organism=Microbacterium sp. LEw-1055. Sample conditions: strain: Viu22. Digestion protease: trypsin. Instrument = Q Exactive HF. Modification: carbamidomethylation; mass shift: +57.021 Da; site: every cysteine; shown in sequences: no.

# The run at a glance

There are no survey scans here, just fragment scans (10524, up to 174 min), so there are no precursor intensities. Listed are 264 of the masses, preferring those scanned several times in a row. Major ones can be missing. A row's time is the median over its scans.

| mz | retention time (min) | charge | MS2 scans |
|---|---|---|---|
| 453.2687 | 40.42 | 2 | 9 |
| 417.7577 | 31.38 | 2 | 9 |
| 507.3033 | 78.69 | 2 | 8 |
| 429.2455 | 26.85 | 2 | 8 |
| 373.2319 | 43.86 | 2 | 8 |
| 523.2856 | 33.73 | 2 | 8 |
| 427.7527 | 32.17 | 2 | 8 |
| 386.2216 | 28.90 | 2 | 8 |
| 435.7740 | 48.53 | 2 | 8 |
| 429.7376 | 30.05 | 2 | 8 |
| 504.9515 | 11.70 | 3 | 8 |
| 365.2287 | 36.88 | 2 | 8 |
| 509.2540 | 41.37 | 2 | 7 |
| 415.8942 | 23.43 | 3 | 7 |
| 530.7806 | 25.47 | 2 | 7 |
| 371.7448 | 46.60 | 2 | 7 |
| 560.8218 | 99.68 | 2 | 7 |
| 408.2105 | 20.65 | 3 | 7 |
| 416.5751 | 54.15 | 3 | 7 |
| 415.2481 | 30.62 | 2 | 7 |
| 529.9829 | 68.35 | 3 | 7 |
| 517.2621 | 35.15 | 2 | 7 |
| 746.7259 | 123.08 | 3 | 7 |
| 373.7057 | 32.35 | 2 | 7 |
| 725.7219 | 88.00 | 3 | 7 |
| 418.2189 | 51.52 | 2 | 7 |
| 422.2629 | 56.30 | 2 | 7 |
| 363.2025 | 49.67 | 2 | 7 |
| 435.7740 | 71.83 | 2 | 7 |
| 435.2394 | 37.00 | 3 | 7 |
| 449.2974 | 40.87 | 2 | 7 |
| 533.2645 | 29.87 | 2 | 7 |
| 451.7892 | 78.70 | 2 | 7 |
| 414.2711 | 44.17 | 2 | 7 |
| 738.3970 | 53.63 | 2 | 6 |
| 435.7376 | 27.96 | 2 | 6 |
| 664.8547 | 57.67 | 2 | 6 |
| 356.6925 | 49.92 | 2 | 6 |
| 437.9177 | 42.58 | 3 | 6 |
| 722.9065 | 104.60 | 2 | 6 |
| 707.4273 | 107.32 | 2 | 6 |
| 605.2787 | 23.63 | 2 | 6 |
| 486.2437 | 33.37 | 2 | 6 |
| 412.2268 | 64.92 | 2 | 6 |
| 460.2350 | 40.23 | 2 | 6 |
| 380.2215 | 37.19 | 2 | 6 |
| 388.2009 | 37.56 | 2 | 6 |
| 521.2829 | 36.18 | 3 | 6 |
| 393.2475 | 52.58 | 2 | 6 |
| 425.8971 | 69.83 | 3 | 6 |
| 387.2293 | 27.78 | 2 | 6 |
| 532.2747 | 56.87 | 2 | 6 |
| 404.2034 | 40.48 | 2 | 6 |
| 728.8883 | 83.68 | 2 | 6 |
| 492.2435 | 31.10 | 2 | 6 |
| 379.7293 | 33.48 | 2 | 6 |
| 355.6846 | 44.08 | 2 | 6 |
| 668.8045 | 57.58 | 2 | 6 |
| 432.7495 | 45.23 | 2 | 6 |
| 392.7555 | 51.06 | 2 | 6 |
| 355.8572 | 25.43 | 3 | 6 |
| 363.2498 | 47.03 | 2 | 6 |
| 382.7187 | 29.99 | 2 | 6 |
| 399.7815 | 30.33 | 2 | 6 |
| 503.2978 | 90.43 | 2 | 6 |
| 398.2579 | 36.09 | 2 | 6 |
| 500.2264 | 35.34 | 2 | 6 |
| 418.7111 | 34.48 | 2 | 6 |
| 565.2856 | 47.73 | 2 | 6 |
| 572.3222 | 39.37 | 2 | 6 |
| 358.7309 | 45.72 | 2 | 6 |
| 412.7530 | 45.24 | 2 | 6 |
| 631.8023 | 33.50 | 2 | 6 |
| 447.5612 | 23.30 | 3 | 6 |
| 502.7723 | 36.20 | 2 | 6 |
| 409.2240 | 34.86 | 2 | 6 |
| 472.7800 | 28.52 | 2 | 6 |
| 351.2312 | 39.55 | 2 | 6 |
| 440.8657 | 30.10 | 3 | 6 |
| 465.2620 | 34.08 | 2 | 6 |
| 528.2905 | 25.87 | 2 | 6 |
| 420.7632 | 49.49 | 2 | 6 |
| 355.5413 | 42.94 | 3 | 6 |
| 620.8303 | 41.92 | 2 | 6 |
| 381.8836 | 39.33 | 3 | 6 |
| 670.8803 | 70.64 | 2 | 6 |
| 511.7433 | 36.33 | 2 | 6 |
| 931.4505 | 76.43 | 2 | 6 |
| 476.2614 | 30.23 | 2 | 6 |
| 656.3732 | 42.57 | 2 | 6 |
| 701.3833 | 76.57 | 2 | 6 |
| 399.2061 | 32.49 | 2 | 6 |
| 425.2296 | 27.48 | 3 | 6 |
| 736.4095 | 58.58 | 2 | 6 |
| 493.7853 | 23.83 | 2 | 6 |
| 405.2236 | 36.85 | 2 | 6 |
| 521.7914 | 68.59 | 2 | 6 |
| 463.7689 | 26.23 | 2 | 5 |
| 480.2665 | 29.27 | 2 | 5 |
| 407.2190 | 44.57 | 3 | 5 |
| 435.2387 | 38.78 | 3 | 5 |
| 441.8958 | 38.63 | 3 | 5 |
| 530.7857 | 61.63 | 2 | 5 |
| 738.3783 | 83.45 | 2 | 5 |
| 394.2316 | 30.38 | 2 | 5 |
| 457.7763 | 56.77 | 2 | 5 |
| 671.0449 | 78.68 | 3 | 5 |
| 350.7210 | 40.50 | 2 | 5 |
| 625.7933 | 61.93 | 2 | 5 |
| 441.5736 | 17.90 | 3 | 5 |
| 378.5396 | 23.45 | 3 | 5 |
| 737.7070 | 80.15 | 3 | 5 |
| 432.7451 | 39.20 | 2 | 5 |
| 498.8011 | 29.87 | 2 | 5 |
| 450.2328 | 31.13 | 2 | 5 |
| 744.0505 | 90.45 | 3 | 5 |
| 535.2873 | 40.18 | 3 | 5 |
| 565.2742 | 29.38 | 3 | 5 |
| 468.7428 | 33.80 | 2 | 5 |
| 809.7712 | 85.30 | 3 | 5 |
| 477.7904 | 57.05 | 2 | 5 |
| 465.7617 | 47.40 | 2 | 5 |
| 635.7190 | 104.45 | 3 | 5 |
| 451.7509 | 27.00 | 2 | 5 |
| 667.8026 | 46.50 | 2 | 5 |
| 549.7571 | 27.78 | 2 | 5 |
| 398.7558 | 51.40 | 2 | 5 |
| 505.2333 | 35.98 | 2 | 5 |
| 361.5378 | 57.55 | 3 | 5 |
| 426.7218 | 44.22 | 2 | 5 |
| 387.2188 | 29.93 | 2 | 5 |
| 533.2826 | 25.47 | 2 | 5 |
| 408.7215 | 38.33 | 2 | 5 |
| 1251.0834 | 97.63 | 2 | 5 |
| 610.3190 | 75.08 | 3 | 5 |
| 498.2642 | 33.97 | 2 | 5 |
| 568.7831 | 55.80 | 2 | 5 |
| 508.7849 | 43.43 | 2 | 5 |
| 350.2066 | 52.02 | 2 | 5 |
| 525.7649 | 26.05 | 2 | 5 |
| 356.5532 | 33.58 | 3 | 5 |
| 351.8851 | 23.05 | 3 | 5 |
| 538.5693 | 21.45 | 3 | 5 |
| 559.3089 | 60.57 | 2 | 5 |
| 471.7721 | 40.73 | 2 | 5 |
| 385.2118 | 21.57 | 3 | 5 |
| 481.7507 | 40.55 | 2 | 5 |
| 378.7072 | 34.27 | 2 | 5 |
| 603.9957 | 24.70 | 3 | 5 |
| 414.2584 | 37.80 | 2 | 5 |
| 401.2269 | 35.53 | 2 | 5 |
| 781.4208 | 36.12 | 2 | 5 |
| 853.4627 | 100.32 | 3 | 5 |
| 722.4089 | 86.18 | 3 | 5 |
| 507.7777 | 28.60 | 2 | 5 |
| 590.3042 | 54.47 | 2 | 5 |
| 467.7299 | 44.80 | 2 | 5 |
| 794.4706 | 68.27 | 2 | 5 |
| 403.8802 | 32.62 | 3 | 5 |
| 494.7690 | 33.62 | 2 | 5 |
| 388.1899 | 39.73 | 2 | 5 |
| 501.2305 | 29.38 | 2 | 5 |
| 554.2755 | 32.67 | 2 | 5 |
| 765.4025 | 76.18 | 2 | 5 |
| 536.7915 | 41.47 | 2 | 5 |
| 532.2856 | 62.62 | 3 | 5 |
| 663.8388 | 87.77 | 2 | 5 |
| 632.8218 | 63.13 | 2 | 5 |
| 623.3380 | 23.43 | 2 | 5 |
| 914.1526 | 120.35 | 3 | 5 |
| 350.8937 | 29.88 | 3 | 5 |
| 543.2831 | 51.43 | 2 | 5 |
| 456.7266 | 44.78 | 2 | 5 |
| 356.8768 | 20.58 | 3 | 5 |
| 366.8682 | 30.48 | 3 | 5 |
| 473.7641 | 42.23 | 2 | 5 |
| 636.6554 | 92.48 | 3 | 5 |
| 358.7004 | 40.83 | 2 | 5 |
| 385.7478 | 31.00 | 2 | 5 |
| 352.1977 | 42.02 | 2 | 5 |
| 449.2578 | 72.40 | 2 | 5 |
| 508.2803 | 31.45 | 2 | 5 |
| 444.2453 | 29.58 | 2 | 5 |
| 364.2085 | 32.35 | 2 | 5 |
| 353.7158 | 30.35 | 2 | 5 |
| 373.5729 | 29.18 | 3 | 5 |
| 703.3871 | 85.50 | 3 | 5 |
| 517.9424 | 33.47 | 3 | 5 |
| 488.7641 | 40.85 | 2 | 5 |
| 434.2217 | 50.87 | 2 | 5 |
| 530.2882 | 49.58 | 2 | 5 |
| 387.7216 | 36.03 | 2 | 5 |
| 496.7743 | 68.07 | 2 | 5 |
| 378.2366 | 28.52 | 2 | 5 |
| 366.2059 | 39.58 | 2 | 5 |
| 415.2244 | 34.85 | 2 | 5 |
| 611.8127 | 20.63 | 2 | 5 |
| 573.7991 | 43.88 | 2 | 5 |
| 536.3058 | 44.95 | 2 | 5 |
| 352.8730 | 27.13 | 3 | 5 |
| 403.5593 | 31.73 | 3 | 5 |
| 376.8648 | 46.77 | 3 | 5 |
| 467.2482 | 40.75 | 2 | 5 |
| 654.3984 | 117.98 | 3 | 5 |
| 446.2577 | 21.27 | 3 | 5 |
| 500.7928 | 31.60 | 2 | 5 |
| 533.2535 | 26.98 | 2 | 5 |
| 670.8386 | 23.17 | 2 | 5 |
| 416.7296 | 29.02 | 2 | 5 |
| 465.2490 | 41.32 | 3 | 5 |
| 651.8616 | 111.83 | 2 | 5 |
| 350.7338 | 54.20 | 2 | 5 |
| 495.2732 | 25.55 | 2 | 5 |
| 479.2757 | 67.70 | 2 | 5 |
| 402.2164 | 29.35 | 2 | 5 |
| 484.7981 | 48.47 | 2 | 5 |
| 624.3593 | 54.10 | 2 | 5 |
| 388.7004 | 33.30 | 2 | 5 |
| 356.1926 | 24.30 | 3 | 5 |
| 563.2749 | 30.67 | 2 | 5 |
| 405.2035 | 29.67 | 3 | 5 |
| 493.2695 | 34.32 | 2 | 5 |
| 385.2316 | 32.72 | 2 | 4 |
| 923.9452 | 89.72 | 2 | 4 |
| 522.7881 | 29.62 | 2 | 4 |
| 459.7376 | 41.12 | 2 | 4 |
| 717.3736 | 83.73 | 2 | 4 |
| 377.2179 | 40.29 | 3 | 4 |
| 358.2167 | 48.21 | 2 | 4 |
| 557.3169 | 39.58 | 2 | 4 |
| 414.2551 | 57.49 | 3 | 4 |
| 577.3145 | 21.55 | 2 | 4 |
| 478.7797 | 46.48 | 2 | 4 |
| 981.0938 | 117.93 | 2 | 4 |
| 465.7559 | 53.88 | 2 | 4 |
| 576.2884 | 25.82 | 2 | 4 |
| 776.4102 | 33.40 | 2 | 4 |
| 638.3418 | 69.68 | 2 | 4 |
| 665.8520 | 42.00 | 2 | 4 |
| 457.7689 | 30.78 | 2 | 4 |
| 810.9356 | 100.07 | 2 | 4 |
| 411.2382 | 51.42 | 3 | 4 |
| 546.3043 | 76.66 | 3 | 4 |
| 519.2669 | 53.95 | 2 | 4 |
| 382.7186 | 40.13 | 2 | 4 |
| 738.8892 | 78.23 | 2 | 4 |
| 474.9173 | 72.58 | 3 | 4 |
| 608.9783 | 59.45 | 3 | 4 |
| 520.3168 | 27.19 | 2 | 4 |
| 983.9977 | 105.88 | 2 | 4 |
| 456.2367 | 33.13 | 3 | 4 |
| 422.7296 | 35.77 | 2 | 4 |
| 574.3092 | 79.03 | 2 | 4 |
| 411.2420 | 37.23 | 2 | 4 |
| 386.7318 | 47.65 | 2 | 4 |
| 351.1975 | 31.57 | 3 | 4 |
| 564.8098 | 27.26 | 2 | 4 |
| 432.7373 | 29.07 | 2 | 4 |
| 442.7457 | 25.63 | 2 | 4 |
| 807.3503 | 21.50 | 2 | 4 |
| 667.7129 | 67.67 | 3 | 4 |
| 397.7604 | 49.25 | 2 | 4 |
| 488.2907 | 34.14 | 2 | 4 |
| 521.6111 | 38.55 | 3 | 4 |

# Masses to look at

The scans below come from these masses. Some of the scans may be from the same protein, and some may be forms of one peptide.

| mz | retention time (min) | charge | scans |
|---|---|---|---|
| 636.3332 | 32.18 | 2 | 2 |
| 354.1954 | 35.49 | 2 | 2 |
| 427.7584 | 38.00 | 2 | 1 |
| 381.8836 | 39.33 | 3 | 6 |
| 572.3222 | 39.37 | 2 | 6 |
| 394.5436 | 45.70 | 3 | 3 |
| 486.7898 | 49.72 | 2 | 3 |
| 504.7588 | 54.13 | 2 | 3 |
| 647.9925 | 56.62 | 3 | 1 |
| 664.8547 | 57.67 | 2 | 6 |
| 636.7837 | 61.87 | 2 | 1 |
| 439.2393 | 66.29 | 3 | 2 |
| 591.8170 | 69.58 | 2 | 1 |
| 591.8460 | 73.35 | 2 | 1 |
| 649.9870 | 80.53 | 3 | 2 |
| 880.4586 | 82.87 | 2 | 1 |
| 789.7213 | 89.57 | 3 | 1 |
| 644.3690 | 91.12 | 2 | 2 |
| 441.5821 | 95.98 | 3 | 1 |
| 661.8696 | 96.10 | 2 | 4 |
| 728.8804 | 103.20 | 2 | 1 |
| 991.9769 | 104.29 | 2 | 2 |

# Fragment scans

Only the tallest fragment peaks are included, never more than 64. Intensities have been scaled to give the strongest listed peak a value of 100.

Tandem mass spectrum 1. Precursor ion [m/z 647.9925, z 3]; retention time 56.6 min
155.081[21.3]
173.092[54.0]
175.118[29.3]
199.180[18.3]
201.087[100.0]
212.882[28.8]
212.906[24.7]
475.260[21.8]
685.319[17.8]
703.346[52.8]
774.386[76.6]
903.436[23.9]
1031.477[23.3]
Matches:
1. AEAEQGVLLQEANNTQAR	highly likely
Identified fragments:
  175.118 y1
  475.260 y4
  703.346 y6
  774.386 y7
  903.436 y8
  1031.477 y9
  201.087 b2
  685.319 b7
  173.092 a2

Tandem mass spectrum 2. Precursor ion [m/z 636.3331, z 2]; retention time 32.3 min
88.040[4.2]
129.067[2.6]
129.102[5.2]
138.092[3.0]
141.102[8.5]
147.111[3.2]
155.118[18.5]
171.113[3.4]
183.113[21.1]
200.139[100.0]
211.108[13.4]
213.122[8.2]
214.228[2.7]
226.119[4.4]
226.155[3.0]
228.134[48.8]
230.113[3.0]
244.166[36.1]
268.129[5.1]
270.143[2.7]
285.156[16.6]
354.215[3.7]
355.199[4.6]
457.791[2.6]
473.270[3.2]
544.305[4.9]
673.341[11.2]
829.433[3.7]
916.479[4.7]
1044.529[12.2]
Matches:
1. NLGASGVEATQPK	almost certain
Identified fragments:
  147.111 y1
  244.166 y2
  473.270 y4
  544.305 y5
  673.341 y6
  829.433 y8
  916.479 y9
  1044.529 y11
  228.134 b2
  285.156 b3
  129.102 y1-H2O
  226.155 y2-H2O
  354.215 y3-H2O
  355.199 y3-NH3
  211.108 b2-NH3
  268.129 b3-NH3
  200.139 a2
  129.067 GA internal
  171.113 LG internal
  226.119 QP internal
  230.113 TQ internal

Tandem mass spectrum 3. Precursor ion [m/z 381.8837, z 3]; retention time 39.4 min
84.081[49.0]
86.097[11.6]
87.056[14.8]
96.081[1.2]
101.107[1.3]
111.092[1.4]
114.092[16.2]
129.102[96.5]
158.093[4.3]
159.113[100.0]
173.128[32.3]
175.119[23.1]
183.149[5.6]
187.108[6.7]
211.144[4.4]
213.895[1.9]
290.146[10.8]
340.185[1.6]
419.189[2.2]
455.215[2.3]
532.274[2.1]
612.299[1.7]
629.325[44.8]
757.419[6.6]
Matches:
1. SVSIKPLEDR	almost certain
Identified fragments:
  175.119 y1
  290.146 y2
  419.189 y3
  532.274 y4
  629.325 y5
  757.419 y6
  187.108 b2
  158.093 y1-NH3
  612.299 y5-NH3
  159.113 a2
  183.149 PL-CO internal
  211.144 PL internal
  340.185 PLE internal
  455.215 PLED internal
  84.081 imm K-NH3
  86.097 imm L/I
  101.107 imm K

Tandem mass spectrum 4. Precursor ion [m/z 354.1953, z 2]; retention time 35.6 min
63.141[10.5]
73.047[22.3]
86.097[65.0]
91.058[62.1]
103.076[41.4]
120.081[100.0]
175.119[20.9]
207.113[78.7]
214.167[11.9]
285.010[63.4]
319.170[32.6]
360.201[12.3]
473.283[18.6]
Matches:
1. FSLGAGR	more likely than not
Identified fragments:
  175.119 y1
  360.201 y4
  473.283 y5
  207.113 a2
  86.097 imm L/I
  120.081 imm F

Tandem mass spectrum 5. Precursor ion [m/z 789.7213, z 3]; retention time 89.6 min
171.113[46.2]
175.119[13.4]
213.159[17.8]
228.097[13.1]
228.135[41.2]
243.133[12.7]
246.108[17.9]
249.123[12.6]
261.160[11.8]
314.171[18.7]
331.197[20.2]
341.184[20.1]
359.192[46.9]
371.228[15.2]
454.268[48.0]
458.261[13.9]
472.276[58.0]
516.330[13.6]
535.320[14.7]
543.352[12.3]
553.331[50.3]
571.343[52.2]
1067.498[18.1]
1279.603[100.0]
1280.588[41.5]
Matches:
1. AVGADTFIEALPDGYDTDVNKR	highly likely
Identified fragments:
  175.119 y1
  516.330 y4
  1067.498 y9
  1279.603 y11
  171.113 b2
  228.135 b3
  314.171 IEA internal

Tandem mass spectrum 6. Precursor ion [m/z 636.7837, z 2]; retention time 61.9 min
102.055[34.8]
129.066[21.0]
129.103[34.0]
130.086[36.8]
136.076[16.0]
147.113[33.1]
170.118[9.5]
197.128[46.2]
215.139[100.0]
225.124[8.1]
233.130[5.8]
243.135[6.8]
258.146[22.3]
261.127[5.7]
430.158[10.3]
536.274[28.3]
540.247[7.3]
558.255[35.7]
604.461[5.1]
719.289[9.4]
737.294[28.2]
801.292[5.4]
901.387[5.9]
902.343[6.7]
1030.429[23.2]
Matches: not identified

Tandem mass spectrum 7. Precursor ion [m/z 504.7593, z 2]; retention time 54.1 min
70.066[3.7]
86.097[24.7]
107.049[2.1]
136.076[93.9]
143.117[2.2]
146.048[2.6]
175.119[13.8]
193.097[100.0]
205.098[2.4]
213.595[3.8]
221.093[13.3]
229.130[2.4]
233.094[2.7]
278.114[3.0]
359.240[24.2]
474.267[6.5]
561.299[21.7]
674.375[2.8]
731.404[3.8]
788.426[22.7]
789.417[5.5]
Matches:
1. GYGGLSDIAR	almost certain
Identified fragments:
  175.119 y1
  359.240 y3
  474.267 y4
  561.299 y5
  731.404 y7
  788.426 y8
  221.093 b2
  278.114 b3
  229.130 y2-NH3
  193.097 a2
  86.097 imm L/I
  136.076 imm Y

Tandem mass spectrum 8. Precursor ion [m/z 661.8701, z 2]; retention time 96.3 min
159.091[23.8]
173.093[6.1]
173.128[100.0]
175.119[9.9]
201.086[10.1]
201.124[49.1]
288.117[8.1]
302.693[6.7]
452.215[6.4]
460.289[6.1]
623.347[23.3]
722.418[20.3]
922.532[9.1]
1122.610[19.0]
Matches:
1. SIAESIVYTALR	almost certain
Identified fragments:
  175.119 y1
  460.289 y4
  623.347 y5
  722.418 y6
  922.532 y8
  1122.610 y10
  201.124 b2
  173.128 a2
  173.093 TA internal
  201.086 AE internal
  288.117 AES internal

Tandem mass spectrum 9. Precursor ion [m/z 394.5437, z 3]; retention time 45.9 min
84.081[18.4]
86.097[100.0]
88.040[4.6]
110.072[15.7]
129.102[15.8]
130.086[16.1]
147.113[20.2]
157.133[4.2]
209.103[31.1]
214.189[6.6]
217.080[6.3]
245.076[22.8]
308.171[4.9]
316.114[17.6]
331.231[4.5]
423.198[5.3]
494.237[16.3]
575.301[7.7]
Matches:
1. AHVDAIDEALK	almost certain
Identified fragments:
  147.113 y1
  331.231 y3
  575.301 y5
  209.103 b2
  308.171 b3
  423.198 b4
  494.237 b5
  129.102 y1-H2O
  130.086 y1-NH3
  217.080 DE-CO internal
  245.076 DE internal
  316.114 DEA internal
  84.081 imm K-NH3
  86.097 imm L/I
  88.040 imm D
  110.072 imm H

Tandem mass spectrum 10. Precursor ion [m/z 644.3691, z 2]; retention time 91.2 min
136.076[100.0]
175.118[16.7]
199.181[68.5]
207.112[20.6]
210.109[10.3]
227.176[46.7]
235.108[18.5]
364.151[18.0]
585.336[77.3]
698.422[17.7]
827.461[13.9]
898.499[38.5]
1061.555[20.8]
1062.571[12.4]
Matches:
1. LLYAEIPALER	almost certain
Identified fragments:
  175.118 y1
  585.336 y5
  698.422 y6
  827.461 y7
  898.499 y8
  1061.555 y9
  227.176 b2
  199.181 a2
  207.112 YA-CO internal
  235.108 YA internal
  364.151 YAE internal
  136.076 imm Y

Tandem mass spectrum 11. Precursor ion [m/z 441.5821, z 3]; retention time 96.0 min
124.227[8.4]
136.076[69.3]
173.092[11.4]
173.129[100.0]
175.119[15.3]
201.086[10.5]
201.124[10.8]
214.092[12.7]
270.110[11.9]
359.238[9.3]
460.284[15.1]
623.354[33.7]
Same neutral mass as scan 8, at another charge and at about the same time. Shared peaks include that scan's b2, y1, y4 and y5.
Matches:
1. SIAESIVYTALR	highly likely
Identified fragments:
  175.119 y1
  359.238 y3
  460.284 y4
  623.354 y5
  201.124 b2
  173.129 a2
  173.092 TA internal
  201.086 AE internal
  136.076 imm Y

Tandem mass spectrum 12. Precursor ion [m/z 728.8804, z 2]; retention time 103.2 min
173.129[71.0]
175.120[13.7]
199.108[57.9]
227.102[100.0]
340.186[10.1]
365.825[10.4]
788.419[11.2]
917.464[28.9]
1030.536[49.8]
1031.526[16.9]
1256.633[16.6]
Matches:
1. TVPELEELLEER	highly likely
Identified fragments:
  175.120 y1
  788.419 y6
  917.464 y7
  1030.536 y8
  1256.633 y10
  173.129 a2
  199.108 PE-CO internal
  227.102 PE internal
  340.186 PEL internal

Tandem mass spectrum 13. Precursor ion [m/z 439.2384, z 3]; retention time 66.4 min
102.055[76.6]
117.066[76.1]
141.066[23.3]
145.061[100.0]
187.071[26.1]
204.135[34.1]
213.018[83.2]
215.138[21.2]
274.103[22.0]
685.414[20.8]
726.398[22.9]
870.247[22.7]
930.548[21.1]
Matches:
1. SGELPFLRPDGK	highly likely
Identified fragments:
  204.135 y2
  145.061 b2
  274.103 b3
  117.066 a2
  187.071 GE internal
  726.398 PFLRPD internal
  102.055 imm E

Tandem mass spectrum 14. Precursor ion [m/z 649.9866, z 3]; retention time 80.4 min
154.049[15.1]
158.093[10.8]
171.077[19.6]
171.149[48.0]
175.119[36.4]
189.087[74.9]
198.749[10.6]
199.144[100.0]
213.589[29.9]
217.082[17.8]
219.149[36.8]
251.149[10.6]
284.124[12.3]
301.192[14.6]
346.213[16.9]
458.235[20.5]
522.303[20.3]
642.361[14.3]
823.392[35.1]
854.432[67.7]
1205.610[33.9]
Matches:
1. SEEFLHPTAIGEDTFVR	highly likely
Identified fragments:
  175.119 y1
  522.303 y4
  823.392 y7
  1205.610 y11
  217.082 b2
  158.093 y1-NH3
  189.087 a2

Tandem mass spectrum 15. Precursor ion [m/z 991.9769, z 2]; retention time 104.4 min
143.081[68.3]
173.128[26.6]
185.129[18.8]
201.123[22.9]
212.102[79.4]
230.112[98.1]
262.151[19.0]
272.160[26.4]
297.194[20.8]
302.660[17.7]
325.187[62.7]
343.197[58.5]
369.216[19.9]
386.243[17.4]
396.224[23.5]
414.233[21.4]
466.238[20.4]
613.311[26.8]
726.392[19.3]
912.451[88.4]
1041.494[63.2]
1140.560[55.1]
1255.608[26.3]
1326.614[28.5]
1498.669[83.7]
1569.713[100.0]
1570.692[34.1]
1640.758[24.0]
Matches:
1. AASLAAGDADVEGELFGFSR	almost certain
Identified fragments:
  262.151 y2
  466.238 y4
  613.311 y5
  726.392 y6
  912.451 y8
  1041.494 y9
  1140.560 y10
  1255.608 y11
  1326.614 y12
  1498.669 y14
  1569.713 y15
  1640.758 y16
  143.081 b2
  230.112 b3
  343.197 b4
  414.233 b5
  212.102 b3-H2O
  325.187 b4-H2O
  396.224 b5-H2O
  173.128 SL-CO internal
  185.129 LA internal
  201.123 SL internal
  272.160 ASL internal

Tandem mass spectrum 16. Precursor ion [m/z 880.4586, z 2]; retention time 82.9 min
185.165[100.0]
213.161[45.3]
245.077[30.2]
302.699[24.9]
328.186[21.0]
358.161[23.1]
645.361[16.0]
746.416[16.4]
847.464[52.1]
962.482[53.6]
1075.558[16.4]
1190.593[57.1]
Matches:
1. VIDELDLDTTSAQLAR	almost certain
Identified fragments:
  645.361 y6
  746.416 y7
  847.464 y8
  962.482 y9
  1075.558 y10
  1190.593 y11
  213.161 b2
  328.186 b3
  185.165 a2
  245.077 DE internal
  358.161 IDE internal

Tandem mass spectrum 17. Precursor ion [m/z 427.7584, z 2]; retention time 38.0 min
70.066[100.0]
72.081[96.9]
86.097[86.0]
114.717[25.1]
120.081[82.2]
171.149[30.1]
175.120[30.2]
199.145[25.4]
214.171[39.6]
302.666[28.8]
Matches:
1. VVEPAALR	highly likely
Identified fragments:
  175.120 y1
  199.145 b2
  171.149 a2
  70.066 imm P
  72.081 imm V
  86.097 imm L/I

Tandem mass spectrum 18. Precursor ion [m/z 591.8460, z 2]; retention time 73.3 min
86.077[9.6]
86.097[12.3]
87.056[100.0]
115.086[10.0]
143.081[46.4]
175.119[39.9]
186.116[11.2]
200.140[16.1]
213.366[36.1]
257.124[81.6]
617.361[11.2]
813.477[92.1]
Matches:
1. AANIPVILTDR	almost certain
Identified fragments:
  175.119 y1
  617.361 y5
  813.477 y7
  143.081 b2
  257.124 b3
  115.086 a2
  86.097 imm L/I
  87.056 imm N

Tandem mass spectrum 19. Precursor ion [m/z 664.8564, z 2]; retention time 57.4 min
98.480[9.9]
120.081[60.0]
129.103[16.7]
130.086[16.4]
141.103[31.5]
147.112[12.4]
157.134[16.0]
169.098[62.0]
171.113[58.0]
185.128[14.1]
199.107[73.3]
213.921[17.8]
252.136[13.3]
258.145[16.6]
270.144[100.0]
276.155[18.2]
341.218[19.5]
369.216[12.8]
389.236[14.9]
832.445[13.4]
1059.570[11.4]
Matches:
1. TPAVQEATAALEK	almost certain
Identified fragments:
  147.112 y1
  276.155 y2
  389.236 y3
  832.445 y8
  1059.570 y10
  199.107 b2
  270.144 b3
  369.216 b4
  129.103 y1-H2O
  130.086 y1-NH3
  258.145 y2-H2O
  252.136 b3-H2O
  171.113 a2
  341.218 a4
  141.103 PA-CO internal
  157.134 AL-CO internal
  169.098 PA internal
  185.128 AL internal

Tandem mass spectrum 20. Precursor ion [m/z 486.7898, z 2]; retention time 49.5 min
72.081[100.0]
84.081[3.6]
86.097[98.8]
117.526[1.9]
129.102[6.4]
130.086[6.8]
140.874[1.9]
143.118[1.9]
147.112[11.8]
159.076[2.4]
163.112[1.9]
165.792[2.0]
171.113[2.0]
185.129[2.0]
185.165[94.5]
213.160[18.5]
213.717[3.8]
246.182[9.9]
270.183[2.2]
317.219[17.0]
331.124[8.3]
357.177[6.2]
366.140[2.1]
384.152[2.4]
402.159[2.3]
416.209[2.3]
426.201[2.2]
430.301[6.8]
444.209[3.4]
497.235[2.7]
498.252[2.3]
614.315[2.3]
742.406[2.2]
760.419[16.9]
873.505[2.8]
Matches:
1. VLGTGDIAVK	almost certain
Identified fragments:
  147.112 y1
  246.182 y2
  317.219 y3
  430.301 y4
  760.419 y8
  873.505 y9
  213.160 b2
  270.183 b3
  129.102 y1-H2O
  130.086 y1-NH3
  742.406 y8-H2O
  185.165 a2
  143.118 LG-CO internal
  159.076 GT internal
  171.113 LG internal
  185.129 IA internal
  331.124 GTGD internal
  357.177 GDIA internal
  72.081 imm V
  84.081 imm K-NH3
  86.097 imm L/I

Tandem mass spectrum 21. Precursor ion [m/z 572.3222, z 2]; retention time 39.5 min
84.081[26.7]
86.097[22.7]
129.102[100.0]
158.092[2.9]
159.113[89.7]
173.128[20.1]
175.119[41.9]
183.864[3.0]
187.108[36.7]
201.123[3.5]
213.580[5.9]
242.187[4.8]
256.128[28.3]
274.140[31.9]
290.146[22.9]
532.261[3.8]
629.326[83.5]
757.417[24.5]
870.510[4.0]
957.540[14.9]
The same neutral mass as scan 3, in a different charge state and at about the same time. The peaks in common include that scan's b2, y1, y2, y5 and y6.
Matches:
1. SVSIKPLEDR	almost certain
Identified fragments:
  175.119 y1
  290.146 y2
  629.326 y5
  757.417 y6
  870.510 y7
  957.540 y8
  187.108 b2
  274.140 b3
  158.092 y1-NH3
  256.128 b3-H2O
  159.113 a2
  173.128 SI-CO internal
  201.123 SI internal
  242.187 IK internal
  84.081 imm K-NH3
  86.097 imm L/I

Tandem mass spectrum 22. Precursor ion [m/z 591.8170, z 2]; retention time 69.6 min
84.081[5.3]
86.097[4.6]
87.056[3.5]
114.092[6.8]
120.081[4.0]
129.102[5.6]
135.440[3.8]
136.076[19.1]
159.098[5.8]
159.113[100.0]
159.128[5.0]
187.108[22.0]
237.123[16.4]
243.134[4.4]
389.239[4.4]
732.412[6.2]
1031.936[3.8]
Matches:
1. SVTYTELLEK	highly likely
Identified fragments:
  389.239 y3
  732.412 y6
  187.108 b2
  129.102 y1-H2O
  159.113 a2
  243.134 EL internal
  84.081 imm K-NH3
  86.097 imm L/I
  136.076 imm Y

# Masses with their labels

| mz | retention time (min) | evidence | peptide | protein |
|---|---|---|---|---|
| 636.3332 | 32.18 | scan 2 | NLGASGVEATQPK | - |
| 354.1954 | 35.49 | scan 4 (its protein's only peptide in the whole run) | FSLGAGR (uncertain) | 3-isopropylmalate dehydrogenase (A0A147ENJ7), if the peptide is right (rests on one peptide) |
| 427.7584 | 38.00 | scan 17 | VVEPAALR | - |
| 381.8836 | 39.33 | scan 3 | SVSIKPLEDR | groE |
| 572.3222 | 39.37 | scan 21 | SVSIKPLEDR | groE |
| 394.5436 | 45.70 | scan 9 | AHVDAIDEALK | - |
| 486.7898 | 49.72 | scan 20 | VLGTGDIAVK | - |
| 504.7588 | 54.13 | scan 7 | GYGGLSDIAR | glnA |
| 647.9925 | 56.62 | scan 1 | AEAEQGVLLQEANNTQAR | - |
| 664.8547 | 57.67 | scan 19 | TPAVQEATAALEK | - |
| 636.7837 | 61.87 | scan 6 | no label | - |
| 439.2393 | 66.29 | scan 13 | SGELPFLRPDGK | - |
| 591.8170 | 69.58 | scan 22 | SVTYTELLEK | - |
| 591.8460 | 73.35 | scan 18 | AANIPVILTDR | - |
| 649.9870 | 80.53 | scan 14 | SEEFLHPTAIGEDTFVR | - |
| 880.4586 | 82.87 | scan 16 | VIDELDLDTTSAQLAR | - |
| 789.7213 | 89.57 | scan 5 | AVGADTFIEALPDGYDTDVNKR | - |
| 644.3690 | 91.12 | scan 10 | LLYAEIPALER | ATP-dependent chaperone ClpB (A0A2T7WW17) |
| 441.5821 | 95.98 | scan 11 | SIAESIVYTALR | - |
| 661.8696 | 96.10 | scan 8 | SIAESIVYTALR | - |
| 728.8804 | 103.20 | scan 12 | TVPELEELLEER | - |
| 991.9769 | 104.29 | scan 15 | AASLAAGDADVEGELFGFSR | - |